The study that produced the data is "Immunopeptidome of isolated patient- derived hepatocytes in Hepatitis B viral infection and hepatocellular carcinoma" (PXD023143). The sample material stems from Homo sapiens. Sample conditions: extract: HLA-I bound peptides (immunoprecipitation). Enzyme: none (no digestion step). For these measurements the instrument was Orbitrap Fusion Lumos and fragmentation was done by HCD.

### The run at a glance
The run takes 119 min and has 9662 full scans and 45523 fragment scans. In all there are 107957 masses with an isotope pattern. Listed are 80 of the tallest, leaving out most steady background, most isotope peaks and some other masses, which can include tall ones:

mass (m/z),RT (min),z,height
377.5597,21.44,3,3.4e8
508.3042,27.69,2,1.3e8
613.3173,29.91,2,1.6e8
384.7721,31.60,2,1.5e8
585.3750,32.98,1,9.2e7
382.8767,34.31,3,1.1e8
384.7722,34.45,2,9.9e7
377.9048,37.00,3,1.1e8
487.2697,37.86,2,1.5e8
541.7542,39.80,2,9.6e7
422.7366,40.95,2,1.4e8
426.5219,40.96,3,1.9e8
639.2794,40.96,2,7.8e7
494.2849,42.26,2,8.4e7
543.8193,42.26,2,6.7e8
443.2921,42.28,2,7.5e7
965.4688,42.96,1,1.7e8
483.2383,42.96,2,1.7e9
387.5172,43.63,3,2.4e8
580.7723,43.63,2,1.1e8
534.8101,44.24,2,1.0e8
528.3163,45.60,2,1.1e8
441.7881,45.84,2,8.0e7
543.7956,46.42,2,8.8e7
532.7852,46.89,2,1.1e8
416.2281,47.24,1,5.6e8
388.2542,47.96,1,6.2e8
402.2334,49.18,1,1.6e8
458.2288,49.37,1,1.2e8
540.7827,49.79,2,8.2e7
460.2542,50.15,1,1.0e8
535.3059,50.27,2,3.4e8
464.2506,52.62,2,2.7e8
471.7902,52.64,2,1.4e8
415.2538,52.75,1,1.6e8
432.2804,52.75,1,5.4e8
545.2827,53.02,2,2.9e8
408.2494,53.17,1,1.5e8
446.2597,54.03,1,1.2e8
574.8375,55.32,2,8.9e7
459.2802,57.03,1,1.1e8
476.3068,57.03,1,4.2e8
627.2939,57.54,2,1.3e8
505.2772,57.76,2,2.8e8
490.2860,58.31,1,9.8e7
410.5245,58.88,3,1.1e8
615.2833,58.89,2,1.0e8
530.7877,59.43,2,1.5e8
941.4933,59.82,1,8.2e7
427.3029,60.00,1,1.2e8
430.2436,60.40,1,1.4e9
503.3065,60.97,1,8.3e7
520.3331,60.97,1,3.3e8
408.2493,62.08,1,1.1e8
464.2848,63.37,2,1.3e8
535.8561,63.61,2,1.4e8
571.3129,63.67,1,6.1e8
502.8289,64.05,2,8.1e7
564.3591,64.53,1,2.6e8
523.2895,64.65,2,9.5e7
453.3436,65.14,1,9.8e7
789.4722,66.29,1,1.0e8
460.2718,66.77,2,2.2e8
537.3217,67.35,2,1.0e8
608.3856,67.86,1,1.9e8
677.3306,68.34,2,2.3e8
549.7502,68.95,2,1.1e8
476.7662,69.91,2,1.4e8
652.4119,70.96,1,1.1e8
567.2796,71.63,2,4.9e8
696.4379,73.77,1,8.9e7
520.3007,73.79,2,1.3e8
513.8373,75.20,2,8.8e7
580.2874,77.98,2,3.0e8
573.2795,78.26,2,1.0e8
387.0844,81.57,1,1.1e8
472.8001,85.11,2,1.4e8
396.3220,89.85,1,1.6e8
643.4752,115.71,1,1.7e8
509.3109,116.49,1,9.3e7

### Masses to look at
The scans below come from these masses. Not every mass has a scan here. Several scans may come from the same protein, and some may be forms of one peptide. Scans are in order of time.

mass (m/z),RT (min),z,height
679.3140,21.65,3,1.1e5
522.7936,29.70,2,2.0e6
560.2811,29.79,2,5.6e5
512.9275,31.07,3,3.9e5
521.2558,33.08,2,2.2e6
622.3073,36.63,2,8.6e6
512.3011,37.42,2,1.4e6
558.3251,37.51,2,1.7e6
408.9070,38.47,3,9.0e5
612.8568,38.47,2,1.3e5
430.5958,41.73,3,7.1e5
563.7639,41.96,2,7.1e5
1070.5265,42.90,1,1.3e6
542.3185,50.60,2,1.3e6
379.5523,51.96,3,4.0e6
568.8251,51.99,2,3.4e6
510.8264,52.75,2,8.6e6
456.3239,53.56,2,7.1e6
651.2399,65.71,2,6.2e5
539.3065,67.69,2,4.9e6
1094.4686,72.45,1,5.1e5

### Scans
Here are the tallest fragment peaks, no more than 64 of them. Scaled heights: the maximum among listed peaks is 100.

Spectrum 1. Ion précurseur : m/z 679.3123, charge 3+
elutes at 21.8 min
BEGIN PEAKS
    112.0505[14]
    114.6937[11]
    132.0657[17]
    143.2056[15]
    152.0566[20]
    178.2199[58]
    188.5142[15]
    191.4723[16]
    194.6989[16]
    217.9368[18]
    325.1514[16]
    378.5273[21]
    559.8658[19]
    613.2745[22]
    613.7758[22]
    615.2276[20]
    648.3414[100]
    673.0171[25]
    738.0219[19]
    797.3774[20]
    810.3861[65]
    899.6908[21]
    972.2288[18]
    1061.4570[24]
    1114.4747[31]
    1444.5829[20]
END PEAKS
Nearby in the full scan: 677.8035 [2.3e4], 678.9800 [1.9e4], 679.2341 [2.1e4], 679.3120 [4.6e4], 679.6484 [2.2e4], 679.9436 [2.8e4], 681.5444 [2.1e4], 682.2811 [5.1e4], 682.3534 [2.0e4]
Annotation: none made
Putative peptide: unknown

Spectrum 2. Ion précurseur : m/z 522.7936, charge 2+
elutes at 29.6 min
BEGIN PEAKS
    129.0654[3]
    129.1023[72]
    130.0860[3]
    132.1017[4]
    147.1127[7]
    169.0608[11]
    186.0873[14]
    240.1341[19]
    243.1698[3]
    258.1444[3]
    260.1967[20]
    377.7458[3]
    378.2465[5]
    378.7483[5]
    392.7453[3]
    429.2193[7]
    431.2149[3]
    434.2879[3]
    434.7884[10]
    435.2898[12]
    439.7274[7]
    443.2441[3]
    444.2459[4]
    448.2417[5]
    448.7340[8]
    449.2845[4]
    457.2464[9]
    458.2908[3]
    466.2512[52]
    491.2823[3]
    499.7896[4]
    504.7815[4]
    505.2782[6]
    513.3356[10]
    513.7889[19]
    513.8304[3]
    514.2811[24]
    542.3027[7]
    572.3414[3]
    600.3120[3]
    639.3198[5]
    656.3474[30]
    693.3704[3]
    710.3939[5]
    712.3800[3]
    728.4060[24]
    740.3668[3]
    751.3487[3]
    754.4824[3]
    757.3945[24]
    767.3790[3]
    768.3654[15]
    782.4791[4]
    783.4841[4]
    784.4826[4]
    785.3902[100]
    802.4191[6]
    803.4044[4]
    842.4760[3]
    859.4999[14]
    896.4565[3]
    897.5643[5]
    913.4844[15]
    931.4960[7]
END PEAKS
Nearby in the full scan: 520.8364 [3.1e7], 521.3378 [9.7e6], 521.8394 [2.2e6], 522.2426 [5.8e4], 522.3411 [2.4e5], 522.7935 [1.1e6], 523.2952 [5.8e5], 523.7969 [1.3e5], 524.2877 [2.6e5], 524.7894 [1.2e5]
Annotation:
  132.1017 y1
  260.1967 y2
  859.4999 y7
  186.0873 b2
  429.2193 b4
  542.3027 b5
  656.3474 b6
  785.3902 b7
  913.4844 b8
  457.2464 b8^2
  243.1698 y2-NH3
  842.4760 y7-NH3
  169.0608 b2-NH3
  639.3198 b6-NH3
  767.3790 b7-H2O
  768.3654 b7-NH3
  896.4565 b8-NH3
  448.2417 b8-H2O^2
  448.7340 b8-NH3^2
  757.3945 a7
  513.7889 p-H2O^2
  514.2811 p-NH3^2
  240.1341 int(EK-H2O)
  258.1444 int(EK)
Putative peptide: GQSRLNEKI
Confidence in the match: almost certain
From: Regulator of G-protein signaling 10 (RGS10, O43665)

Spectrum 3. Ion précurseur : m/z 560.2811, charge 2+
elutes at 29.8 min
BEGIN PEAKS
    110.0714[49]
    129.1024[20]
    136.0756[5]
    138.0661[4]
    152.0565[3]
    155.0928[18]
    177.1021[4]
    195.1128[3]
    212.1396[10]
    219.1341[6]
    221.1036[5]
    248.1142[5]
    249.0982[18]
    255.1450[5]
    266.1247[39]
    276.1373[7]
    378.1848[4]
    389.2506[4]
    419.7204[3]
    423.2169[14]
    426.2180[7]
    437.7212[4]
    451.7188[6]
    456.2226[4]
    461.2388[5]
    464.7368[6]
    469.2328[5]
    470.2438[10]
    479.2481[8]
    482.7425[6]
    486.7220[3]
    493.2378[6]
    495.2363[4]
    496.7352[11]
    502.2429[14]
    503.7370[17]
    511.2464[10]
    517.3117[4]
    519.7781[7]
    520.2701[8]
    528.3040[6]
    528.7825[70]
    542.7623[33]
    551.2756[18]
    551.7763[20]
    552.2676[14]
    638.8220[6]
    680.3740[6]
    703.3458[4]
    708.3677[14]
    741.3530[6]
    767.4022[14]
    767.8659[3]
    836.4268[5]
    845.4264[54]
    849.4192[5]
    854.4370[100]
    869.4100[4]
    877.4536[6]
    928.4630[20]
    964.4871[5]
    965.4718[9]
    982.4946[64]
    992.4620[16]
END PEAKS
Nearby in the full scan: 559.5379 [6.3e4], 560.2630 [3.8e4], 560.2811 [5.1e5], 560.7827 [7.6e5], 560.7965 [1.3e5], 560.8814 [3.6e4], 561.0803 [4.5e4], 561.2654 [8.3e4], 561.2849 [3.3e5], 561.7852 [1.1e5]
Annotation:
  389.2506 y3
  517.3117 y4
  680.3740 y5
  767.4022 y6
  854.4370 y7
  982.4946 y8
  266.1247 b2
  836.4268 y7-H2O
  964.4871 y8-H2O
  965.4718 y8-NH3
  482.7425 y8-H2O^2
  248.1142 b2-H2O
  249.0982 b2-NH3
  551.2756 p-H2O^2
  110.0714 Imm-H
  136.0756 Imm-Y
  551.7763 p-H2O^2 M+1
Putative peptide: HQSSYQTRL
Confidence in the match: almost certain
From: Serum paraoxonase/arylesterase 1 (PON1, P27169)

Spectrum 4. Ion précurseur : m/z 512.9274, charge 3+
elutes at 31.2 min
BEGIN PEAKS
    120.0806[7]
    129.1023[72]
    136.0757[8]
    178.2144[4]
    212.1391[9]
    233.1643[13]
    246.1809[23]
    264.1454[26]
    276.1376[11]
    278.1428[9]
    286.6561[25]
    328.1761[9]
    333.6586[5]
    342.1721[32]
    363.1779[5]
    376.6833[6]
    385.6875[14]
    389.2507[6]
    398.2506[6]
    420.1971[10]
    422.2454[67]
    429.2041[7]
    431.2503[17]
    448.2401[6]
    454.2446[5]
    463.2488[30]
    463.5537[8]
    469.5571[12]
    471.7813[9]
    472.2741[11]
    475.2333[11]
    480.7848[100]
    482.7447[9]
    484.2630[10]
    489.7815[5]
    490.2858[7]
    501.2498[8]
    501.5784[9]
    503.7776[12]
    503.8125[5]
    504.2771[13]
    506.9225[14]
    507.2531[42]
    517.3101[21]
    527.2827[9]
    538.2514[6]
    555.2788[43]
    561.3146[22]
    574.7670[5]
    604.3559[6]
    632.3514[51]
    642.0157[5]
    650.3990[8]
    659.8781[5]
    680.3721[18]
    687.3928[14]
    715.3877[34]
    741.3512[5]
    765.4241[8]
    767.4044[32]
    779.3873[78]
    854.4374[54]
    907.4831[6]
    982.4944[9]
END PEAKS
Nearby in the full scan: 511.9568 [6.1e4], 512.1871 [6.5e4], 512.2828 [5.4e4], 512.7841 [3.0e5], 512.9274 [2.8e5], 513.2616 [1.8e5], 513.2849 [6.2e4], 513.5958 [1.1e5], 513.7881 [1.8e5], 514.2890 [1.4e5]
Compared with scan 3, this peptide measures about 417.21 Da heavier. The peaks in common include scan 3's y3, y4, y5, y6, y7 and y8.
Annotation:
  389.2507 y3
  517.3101 y4
  680.3721 y5
  767.4044 y6
  854.4374 y7
  982.4944 y8
  555.2788 b4
  278.1428 b4^2
  342.1721 b5^2
  385.6875 b6^2
  429.2041 b7^2
  574.7670 b9^2
  482.7447 y8-H2O^2
  538.2514 b4-NH3
  333.6586 b5-NH3^2
  376.6833 b6-H2O^2
  420.1971 b7-H2O^2
  527.2827 a4
  506.9225 p-H2O^3
  507.2531 p-NH3^3
  120.0806 Imm-F
  136.0757 Imm-Y
Putative peptide: FRNHQSSYQTRL
Confidence in the match: almost certain
From: Serum paraoxonase/arylesterase 1 (PON1, P27169)

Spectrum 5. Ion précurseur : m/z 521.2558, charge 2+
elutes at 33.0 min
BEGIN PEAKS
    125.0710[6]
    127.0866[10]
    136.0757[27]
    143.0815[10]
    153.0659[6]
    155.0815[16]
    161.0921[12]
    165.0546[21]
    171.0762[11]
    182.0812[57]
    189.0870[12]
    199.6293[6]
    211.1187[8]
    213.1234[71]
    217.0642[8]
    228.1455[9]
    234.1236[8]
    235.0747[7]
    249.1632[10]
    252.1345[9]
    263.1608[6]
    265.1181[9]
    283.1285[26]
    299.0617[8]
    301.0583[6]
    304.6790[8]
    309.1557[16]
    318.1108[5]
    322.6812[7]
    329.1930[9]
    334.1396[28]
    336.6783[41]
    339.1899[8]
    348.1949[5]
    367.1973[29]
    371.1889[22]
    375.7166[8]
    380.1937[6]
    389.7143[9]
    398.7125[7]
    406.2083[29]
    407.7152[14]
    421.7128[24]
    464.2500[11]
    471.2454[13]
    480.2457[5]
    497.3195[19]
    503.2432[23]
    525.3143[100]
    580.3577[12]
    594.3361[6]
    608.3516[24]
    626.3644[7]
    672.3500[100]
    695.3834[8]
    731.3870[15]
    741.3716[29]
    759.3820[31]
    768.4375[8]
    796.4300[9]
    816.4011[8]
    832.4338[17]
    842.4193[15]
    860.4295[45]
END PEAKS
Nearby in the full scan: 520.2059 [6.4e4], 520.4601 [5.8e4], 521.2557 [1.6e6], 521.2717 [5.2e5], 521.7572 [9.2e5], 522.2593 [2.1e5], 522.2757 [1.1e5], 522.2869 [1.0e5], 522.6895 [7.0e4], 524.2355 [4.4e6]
Annotation:
  182.0812 y1
  283.1285 y2
  228.1455 b2
  329.1930 b3
  525.3143 b5
  263.1608 b5^2
  672.3500 b6
  336.6783 b6^2
  759.3820 b7
  380.1937 b7^2
  860.4295 b8
  265.1181 y2-H2O
  211.1187 b2-NH3
  608.3516 b6-CH4SO
  695.3834 b7-CH4SO
  741.3716 b7-H2O
  371.1889 b7-H2O^2
  796.4300 b8-CH4SO
  842.4193 b8-H2O
  421.7128 b8-H2O^2
  497.3195 a5
  731.3870 a7
  832.4338 a8
  161.0921 int(ST-CO)
  171.0762 int(ST-H2O)
  189.0870 int(ST)
  217.0642 int(M[+15.9949]S-H2O)
  235.0747 int(M[+15.9949]S)
  136.0757 Imm-Y
Putative peptide: ARTPVM[+15.9949]STY
Confidence in the match: almost certain
From: Puromycin-sensitive aminopeptidase (NPEPPS, P55786)

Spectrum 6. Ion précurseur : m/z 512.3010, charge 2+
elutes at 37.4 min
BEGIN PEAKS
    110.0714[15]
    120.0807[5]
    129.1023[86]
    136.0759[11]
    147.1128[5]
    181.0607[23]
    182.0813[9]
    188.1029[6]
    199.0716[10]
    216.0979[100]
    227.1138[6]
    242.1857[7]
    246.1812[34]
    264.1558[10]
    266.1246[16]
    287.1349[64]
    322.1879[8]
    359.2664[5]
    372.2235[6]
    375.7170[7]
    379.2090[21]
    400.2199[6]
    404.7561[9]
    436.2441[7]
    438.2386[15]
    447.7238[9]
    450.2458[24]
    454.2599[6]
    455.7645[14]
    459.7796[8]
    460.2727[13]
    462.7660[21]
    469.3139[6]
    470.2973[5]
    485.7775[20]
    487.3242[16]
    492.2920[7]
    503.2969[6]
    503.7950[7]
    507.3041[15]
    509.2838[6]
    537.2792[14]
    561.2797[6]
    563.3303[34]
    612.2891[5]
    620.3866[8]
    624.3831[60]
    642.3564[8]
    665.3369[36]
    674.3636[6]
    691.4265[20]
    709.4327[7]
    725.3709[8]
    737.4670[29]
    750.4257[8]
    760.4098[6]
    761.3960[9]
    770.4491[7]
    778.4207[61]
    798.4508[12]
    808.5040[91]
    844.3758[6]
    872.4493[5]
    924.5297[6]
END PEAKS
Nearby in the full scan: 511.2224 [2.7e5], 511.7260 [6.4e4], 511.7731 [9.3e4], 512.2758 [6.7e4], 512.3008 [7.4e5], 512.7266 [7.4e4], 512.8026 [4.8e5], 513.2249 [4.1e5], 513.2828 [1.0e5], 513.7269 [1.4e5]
Annotation:
  246.1812 y2
  359.2664 y3
  487.3242 y4
  624.3831 y5
  737.4670 y6
  808.5040 y7
  404.7561 y7^2
  216.0979 b2
  287.1349 b3
  400.2199 b4
  537.2792 b5
  665.3369 b6
  778.4207 b7
  469.3139 y4-H2O
  470.2973 y4-NH3
  460.2727 y8-NH3^2
  199.0716 b2-NH3
  760.4098 b7-H2O
  761.3960 b7-NH3
  188.1029 a2
  372.2235 a4
  509.2838 a5
  750.4257 a7
  503.2969 p-H2O^2
  242.1857 int(LK)
  266.1246 int(HQ)
  322.1879 int(AIH)
  379.2090 int(IHQ)
  450.2458 int(QAIH)
  492.2920 int(IHQL)
  507.3041 int(HQLK)
  110.0714 Imm-H
  503.7950 p-H2O^2 M+1
Putative peptide: SQAIHQLKV
Confidence in the match: almost certain
From: Lysine--tRNA ligase (KARS1, Q15046)

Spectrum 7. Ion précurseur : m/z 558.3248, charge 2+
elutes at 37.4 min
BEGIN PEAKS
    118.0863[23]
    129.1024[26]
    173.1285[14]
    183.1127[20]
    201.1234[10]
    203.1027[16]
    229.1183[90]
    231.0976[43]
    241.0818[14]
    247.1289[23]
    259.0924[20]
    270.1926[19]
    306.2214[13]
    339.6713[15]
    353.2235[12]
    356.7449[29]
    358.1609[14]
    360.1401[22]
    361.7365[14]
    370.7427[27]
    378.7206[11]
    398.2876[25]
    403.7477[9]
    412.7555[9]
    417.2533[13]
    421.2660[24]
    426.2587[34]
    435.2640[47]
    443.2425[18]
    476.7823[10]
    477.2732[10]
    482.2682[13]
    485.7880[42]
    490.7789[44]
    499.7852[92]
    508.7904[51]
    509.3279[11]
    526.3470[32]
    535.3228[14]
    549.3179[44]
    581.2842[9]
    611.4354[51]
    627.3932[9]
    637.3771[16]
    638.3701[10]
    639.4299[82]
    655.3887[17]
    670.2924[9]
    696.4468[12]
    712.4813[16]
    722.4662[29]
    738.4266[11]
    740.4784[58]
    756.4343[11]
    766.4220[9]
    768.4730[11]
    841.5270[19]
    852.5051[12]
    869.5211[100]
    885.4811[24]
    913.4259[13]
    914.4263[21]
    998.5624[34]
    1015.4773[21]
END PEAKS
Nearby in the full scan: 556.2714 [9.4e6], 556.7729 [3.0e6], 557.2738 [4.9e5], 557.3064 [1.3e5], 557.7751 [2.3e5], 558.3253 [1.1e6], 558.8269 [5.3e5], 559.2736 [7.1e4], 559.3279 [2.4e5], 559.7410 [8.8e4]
Annotation:
  118.0863 y1
  247.1289 y2
  270.1926 b2
  398.2876 b3
  526.3470 b4
  639.4299 b5
  740.4784 b6
  370.7427 b6^2
  869.5211 b7
  435.2640 b7^2
  998.5624 b8
  499.7852 b8^2
  229.1183 y2-H2O
  358.1609 y3-H2O
  722.4662 b6-H2O
  361.7365 b6-H2O^2
  426.2587 b7-H2O^2
  490.7789 b8-H2O^2
  611.4354 a5
  712.4813 a6
  841.5270 a7
  549.3179 p-H2O^2
  203.1027 int(TE-CO)
  231.0976 int(TE)
  241.0818 int(EE-H2O)
  259.0924 int(EE)
  360.1401 int(TEE)
Putative peptide: RIKQITEEV
Confidence in the match: almost certain
From: Mitofusin-2 (MFN2, O95140)

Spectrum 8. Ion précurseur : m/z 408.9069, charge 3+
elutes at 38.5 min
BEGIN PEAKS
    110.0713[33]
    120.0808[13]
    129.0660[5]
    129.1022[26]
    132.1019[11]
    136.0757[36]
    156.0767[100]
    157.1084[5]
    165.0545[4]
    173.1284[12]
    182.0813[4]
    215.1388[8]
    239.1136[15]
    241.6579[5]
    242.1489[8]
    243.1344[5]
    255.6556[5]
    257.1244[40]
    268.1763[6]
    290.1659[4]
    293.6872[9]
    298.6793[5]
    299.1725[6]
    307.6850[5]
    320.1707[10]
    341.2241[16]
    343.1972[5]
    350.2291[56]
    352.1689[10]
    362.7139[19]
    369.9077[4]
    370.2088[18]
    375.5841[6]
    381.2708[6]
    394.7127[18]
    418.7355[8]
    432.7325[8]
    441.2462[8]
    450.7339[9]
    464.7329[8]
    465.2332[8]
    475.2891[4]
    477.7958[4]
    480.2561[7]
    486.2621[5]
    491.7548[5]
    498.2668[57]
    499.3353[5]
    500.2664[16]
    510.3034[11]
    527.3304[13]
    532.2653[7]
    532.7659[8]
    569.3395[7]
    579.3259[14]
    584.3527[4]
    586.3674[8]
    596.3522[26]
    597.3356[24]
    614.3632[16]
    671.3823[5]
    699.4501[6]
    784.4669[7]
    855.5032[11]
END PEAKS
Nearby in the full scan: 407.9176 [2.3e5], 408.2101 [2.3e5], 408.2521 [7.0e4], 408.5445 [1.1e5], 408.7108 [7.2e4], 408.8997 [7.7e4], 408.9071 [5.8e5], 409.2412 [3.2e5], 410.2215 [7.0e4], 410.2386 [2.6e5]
Annotation:
  156.0767 y1
  257.1244 y2
  129.0660 y2^2
  370.2088 y3
  441.2462 y4
  498.2668 y5
  527.3304 b4
  614.3632 b5
  307.6850 b5^2
  784.4669 b7
  855.5032 b8
  239.1136 y2-H2O
  480.2561 y5-H2O
  268.1763 b2-NH3
  510.3034 b4-NH3
  255.6556 b4-NH3^2
  596.3522 b5-H2O
  597.3356 b5-NH3
  298.6793 b5-H2O^2
  299.1725 b5-NH3^2
  499.3353 a4
  586.3674 a5
  215.1388 int(LT)
  242.1489 int(LGA)
  243.1344 int(LE)
  343.1972 int(GALT)
  110.0713 Imm-H
Putative peptide: KRLESLGALTH
Confidence in the match: almost certain
From: Protein strawberry notch homolog 2 (SBNO2, Q9Y2G9) (or a close relative)

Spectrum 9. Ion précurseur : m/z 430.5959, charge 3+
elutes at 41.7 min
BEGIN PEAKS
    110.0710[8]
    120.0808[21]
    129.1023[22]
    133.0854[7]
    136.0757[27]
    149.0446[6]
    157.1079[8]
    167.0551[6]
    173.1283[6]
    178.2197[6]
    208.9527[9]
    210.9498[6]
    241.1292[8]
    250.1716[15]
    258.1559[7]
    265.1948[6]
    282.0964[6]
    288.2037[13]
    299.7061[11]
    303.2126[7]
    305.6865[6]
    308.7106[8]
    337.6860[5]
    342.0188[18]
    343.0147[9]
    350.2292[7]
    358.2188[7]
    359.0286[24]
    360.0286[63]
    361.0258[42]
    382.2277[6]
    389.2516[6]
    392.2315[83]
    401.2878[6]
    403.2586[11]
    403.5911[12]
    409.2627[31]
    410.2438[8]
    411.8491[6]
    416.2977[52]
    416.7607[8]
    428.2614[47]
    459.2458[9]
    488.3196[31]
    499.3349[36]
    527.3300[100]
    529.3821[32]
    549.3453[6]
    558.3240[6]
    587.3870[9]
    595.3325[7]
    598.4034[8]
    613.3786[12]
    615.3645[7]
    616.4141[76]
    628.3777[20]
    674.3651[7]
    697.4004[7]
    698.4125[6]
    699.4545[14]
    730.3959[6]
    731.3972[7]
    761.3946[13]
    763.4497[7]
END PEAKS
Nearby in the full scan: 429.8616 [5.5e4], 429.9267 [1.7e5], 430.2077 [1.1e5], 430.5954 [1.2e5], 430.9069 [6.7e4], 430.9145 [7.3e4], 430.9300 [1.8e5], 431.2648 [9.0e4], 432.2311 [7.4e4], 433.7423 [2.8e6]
Annotation:
  303.2126 y2
  416.2977 y3
  529.3821 y4
  265.1948 y4^2
  616.4141 y5
  308.7106 y5^2
  763.4497 y6
  382.2277 y6^2
  258.1559 b2
  428.2614 b4
  527.3300 b5
  674.3651 b6
  337.6860 b6^2
  761.3946 b7
  129.1023 y1-H2O
  598.4034 y5-H2O
  299.7061 y5-H2O^2
  699.4545 y6-CH4SO
  350.2292 y6-CH4SO^2
  241.1292 b2-NH3
  697.4004 b7-CH4SO
  499.3349 a5
  409.2627 p-CH4SO^3
Putative peptide: TRIGVM[+15.9949]SLIRK
Confidence in the match: almost certain
From: Chromodomain-helicase-DNA-binding protein 4 (CHD4, Q14839)

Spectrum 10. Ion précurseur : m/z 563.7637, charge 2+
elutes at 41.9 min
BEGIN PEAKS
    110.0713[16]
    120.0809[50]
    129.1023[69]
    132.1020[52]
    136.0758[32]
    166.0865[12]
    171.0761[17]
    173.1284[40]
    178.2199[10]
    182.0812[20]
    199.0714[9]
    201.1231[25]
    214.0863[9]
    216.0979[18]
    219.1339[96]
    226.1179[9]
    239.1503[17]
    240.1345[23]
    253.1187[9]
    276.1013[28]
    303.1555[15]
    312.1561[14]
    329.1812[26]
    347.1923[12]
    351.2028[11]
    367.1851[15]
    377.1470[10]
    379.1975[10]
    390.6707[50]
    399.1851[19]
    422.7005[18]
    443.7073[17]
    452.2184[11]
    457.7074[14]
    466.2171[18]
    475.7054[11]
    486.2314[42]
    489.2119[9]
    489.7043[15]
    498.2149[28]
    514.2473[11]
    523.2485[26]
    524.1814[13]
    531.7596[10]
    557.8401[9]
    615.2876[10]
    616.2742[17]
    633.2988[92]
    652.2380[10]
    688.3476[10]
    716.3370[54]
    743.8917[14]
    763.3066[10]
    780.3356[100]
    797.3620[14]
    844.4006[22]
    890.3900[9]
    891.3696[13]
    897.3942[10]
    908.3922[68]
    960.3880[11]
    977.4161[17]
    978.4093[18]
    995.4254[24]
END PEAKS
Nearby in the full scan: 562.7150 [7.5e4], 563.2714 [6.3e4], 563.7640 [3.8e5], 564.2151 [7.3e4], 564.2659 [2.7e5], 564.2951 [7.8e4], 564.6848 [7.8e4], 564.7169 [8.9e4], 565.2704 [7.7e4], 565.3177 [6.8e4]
Annotation:
  132.1020 y1
  219.1339 y2
  347.1923 y3
  486.2314 b4
  633.2988 b5
  780.3356 b6
  390.6707 b6^2
  908.3922 b7
  995.4254 b8
  498.2149 b8^2
  201.1231 y2-H2O
  329.1812 y3-H2O
  239.1503 b2-H2O
  240.1345 b2-NH3
  615.2876 b5-H2O
  616.2742 b5-NH3
  716.3370 b6-CH4SO
  763.3066 b6-NH3
  890.3900 b7-H2O
  891.3696 b7-NH3
  977.4161 b8-H2O
  489.2119 b8-H2O^2
  489.7043 b8-NH3^2
  216.0979 int(QS)
  276.1013 int(M[+15.9949]Q)
  377.1470 int(NDF)
  524.1814 int(NDFM[+15.9949])
  120.0809 Imm-F
Putative peptide: KQNDFM[+15.9949]QSI
Confidence in the match: almost certain
From: Probable helicase senataxin (SETX, Q7Z333)

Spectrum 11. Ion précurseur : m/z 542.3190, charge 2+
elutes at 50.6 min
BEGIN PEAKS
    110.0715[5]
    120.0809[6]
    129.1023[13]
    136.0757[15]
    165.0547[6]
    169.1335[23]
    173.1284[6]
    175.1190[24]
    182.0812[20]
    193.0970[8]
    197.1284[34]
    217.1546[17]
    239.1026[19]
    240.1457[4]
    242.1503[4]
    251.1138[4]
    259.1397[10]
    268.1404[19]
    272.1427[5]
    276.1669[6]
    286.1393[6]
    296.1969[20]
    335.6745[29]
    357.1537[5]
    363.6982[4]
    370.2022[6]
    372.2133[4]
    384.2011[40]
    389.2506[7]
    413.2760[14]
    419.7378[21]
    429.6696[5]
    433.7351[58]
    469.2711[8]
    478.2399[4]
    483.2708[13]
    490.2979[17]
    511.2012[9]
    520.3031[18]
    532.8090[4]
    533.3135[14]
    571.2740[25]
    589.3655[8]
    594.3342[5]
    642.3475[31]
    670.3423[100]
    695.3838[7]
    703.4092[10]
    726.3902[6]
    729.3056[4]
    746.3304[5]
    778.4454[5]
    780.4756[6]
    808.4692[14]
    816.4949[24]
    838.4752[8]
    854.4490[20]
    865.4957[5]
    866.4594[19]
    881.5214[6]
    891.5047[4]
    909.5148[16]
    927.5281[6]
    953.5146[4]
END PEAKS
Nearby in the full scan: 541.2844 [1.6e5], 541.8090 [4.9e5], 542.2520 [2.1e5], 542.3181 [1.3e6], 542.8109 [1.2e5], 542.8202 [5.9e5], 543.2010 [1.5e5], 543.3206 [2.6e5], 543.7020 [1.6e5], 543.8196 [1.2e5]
Annotation:
  175.1190 y1
  276.1669 y2
  389.2506 y3
  490.2979 y4
  589.3655 y5
  703.4092 y6
  816.4949 y7
  268.1404 b2
  594.3342 b5
  695.3838 b6
  808.4692 b7
  909.5148 b8
  259.1397 y2-NH3
  251.1138 b2-NH3
  478.2399 b4-NH3
  891.5047 b8-H2O
  240.1457 a2
  780.4756 a7
  881.5214 a8
  533.3135 p-H2O^2
Putative peptide: [-17.0265]-QRLNVTITR
Confidence in the match: almost certain
From: Probable helicase senataxin (SETX, Q7Z333)

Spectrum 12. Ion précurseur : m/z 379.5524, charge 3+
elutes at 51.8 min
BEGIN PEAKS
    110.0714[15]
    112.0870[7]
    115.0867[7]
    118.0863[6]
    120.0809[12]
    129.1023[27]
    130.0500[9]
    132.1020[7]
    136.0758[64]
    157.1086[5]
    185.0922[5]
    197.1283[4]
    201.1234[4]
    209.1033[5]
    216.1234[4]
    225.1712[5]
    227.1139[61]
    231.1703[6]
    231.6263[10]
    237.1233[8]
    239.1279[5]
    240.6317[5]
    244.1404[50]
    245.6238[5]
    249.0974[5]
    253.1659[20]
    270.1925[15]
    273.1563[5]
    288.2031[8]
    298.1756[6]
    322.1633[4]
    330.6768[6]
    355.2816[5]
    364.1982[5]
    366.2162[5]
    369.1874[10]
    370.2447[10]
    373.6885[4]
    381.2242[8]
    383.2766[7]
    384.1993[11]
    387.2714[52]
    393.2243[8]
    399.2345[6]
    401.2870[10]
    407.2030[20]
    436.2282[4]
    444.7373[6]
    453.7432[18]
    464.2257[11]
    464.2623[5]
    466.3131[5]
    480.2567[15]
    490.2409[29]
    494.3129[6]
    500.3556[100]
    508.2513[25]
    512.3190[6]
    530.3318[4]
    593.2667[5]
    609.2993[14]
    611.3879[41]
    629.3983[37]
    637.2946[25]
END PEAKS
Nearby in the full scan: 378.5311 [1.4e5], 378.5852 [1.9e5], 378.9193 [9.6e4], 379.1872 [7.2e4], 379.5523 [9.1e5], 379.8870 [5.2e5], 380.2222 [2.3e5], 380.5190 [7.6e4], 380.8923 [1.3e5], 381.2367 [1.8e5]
Annotation:
  118.0863 y1
  231.1703 y2
  387.2714 y3
  500.3556 y4
  629.3983 y5
  244.1404 b2
  407.2030 b3
  508.2513 b4
  637.2946 b5
  453.7432 b7^2
  370.2447 y3-NH3
  611.3879 y5-H2O
  227.1139 b2-NH3
  490.2409 b4-H2O
  245.6238 b4-H2O^2
  444.7373 b7-H2O^2
  480.2567 a4
  609.2993 a5
  270.1925 int(IR)
  381.2242 int(EIR-H2O)
  383.2766 int(IRL)
  399.2345 int(EIR)
  512.3190 int(EIRL)
  112.0870 Imm-R-NH3
  136.0758 Imm-Y
Putative peptide: SRYTEIRLV
Confidence in the match: almost certain
From: Scavenger receptor cysteine-rich type 1 protein M130 (CD163, Q86VB7)

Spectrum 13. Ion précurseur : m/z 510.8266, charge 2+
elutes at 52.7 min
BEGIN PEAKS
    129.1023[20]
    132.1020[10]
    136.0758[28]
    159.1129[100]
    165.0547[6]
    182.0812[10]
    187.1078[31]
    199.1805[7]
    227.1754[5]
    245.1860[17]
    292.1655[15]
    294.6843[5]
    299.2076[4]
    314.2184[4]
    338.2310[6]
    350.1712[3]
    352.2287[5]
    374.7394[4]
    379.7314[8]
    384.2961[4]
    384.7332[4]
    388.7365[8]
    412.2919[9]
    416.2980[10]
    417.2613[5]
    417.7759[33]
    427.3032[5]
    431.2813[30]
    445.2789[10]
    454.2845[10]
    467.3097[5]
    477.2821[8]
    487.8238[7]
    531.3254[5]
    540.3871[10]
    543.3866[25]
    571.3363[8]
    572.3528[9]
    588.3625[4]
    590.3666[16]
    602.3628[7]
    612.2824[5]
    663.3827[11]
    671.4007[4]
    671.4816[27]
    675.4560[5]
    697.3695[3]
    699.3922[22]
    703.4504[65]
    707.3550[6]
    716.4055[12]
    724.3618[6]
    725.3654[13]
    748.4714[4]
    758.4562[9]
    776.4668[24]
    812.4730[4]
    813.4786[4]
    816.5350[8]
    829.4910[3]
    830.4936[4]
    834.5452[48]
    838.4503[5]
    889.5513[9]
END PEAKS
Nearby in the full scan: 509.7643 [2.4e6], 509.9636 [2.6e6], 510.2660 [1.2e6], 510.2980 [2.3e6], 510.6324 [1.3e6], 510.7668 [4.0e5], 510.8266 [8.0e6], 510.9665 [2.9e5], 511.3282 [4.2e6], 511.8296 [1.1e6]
Annotation:
  132.1020 y1
  245.1860 y2
  543.3866 y5
  671.4816 y6
  834.5452 y7
  417.7759 y7^2
  467.3097 y8^2
  187.1078 b2
  350.1712 b3
  663.3827 b6
  776.4668 b7
  388.7365 b7^2
  889.5513 b8
  445.2789 b8^2
  227.1754 y2-H2O
  758.4562 b7-H2O
  379.7314 b7-H2O^2
  159.1129 a2
  748.4714 a7
  292.1655 int(YK)
  299.2076 int(GKL)
  314.2184 int(KGK)
  412.2919 int(GKLL)
  427.3032 int(KGKL)
  477.2821 int(YKGK)
  136.0758 Imm-Y
Putative peptide: SVYKGKLLI
Confidence in the match: almost certain
From: Serum paraoxonase/arylesterase 1 (PON1, P27169)

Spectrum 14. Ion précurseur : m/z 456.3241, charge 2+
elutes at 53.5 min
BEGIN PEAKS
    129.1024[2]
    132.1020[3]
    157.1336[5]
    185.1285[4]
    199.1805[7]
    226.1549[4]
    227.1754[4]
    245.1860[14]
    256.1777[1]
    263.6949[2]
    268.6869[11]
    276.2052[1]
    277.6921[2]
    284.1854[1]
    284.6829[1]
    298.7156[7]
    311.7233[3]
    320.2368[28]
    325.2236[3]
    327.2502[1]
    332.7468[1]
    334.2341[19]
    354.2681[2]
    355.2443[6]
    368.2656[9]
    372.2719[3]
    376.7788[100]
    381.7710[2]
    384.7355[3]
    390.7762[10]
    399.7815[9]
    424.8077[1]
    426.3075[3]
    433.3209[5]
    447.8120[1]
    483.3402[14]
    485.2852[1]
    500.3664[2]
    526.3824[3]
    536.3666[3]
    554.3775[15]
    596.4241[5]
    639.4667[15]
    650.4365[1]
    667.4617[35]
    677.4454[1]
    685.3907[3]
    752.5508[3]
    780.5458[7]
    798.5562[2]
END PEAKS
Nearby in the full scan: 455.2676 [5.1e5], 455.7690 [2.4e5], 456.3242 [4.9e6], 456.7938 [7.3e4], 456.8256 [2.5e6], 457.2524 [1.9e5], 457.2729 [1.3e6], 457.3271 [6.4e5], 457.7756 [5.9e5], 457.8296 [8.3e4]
Annotation:
  132.1020 y1
  245.1860 y2
  256.1777 b2
  355.2443 b3
  483.3402 b4
  554.3775 b5
  277.6921 b5^2
  667.4617 b6
  334.2341 b6^2
  780.5458 b7
  390.7762 b7^2
  227.1754 y2-H2O
  536.3666 b5-H2O
  268.6869 b5-H2O^2
  650.4365 b6-NH3
  381.7710 b7-H2O^2
  327.2502 a3
  526.3824 a5
  639.4667 a6
  752.5508 a7
  447.8120 p-NH3^2
  426.3075 int(KALL)
Putative peptide: RVVKALLI
Confidence in the match: almost certain
From: Coiled-coil domain-containing protein 82 (CCDC82, Q8N4S0)

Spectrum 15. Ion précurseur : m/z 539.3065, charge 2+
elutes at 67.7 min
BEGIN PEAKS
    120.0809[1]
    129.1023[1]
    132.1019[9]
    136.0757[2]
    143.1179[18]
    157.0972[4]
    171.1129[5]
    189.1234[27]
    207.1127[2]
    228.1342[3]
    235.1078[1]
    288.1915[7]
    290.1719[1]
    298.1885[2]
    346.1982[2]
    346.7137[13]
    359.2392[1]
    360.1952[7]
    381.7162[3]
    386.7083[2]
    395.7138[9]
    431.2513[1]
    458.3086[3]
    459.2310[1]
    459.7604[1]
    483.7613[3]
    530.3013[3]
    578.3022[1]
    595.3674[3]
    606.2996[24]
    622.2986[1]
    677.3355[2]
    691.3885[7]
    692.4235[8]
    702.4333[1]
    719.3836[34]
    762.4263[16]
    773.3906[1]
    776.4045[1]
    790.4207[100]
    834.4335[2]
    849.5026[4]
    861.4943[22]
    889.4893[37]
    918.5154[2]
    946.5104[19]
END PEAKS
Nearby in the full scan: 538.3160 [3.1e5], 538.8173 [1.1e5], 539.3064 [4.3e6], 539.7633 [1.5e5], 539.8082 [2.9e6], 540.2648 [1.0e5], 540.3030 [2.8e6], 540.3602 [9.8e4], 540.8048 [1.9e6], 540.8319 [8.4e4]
Annotation:
  132.1019 y1
  189.1234 y2
  288.1915 y3
  459.2310 b4
  606.2996 b5
  719.3836 b6
  360.1952 b6^2
  790.4207 b7
  395.7138 b7^2
  889.4893 b8
  946.5104 b9
  171.1129 y2-H2O
  773.3906 b7-NH3
  386.7083 b7-H2O^2
  578.3022 a5
  691.3885 a6
  762.4263 a7
  861.4943 a8
  918.5154 a9
  530.3013 p-H2O^2
  129.1023 int(VG-CO)
  157.0972 int(VG)
  207.1127 int(SF-CO)
  228.1342 int(AVG)
  235.1078 int(SF)
  120.0809 Imm-F
Putative peptide: RQSSFIAVGI
Confidence in the match: highly likely
From: Scavenger receptor cysteine-rich type 1 protein M130 (CD163, Q86VB7)

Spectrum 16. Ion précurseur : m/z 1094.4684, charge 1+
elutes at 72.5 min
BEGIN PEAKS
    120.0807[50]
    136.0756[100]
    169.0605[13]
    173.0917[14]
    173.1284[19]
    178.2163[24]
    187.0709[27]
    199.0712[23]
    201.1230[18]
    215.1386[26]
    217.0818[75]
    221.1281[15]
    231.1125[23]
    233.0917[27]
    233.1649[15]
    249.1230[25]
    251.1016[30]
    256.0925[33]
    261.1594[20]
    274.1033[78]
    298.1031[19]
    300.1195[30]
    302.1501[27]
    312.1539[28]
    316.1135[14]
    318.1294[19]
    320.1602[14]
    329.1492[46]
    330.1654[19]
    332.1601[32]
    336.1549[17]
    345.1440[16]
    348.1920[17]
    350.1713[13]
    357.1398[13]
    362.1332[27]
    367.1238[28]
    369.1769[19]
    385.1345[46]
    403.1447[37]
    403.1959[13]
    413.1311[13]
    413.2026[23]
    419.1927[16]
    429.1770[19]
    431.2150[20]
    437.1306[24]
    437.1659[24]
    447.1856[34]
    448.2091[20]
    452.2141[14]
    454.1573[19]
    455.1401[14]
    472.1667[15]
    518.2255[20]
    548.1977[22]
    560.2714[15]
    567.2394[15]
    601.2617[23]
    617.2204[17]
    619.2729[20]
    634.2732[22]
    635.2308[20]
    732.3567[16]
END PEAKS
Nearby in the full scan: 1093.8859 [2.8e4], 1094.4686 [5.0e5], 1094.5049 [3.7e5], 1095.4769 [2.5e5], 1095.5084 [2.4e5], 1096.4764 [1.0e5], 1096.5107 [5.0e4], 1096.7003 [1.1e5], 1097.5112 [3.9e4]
Annotation:
  329.1492 y2
  251.1016 b2
  437.1659 b4
  548.1977 b5-H2O
  635.2308 b6-H2O
  120.0807 Imm-F
  136.0756 Imm-Y
Putative peptide: YSEGESLFY
Confidence in the match: highly likely
From: Vacuolar protein sorting-associated protein 41 homolog (VPS41, P49754)

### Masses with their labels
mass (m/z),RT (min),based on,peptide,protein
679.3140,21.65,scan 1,not assigned,-
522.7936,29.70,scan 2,GQSRLNEKI,RGS10
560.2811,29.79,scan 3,HQSSYQTRL,PON1
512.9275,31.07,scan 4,FRNHQSSYQTRL,PON1
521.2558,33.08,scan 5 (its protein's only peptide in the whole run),ARTPVM[+15.9949]STY,NPEPPS (rests on one peptide)
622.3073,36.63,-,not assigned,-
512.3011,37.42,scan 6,SQAIHQLKV,KARS1
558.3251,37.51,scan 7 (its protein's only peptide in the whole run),RIKQITEEV,MFN2 (rests on one peptide)
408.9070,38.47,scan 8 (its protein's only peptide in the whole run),KRLESLGALTH,SBNO2 (or a close relative) (rests on one peptide)
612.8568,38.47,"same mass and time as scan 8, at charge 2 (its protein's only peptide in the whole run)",KRLESLGALTH,SBNO2 (or a close relative) (rests on one peptide)
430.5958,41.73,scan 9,TRIGVM[+15.9949]SLIRK,CHD4
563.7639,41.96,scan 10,KQNDFM[+15.9949]QSI,SETX
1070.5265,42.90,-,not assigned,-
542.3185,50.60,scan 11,[-17.0265]-QRLNVTITR,SETX
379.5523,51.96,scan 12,SRYTEIRLV,CD163
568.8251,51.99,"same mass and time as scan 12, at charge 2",SRYTEIRLV,CD163
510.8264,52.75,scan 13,SVYKGKLLI,PON1
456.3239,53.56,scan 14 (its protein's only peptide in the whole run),RVVKALLI,CCDC82 (rests on one peptide)
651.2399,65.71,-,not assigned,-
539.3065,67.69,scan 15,RQSSFIAVGI,CD163
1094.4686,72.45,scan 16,YSEGESLFY,VPS41

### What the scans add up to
- Scans 3, 4 and 13: 3 peptides of Serum paraoxonase/arylesterase 1 (PON1, P27169). These scans cover residues 17-28 and 335-343 of its 355 residues.
- Scans 10 and 11: 2 peptides of Probable helicase senataxin (SETX, Q7Z333). These scans cover residues 262-270 and 2406-2414 of its 2677 residues.
- Scans 12 and 15: 2 peptides of Scavenger receptor cysteine-rich type 1 protein M130 (CD163, Q86VB7). These scans cover residues 578-586 and 1047-1056 of its 1156 residues.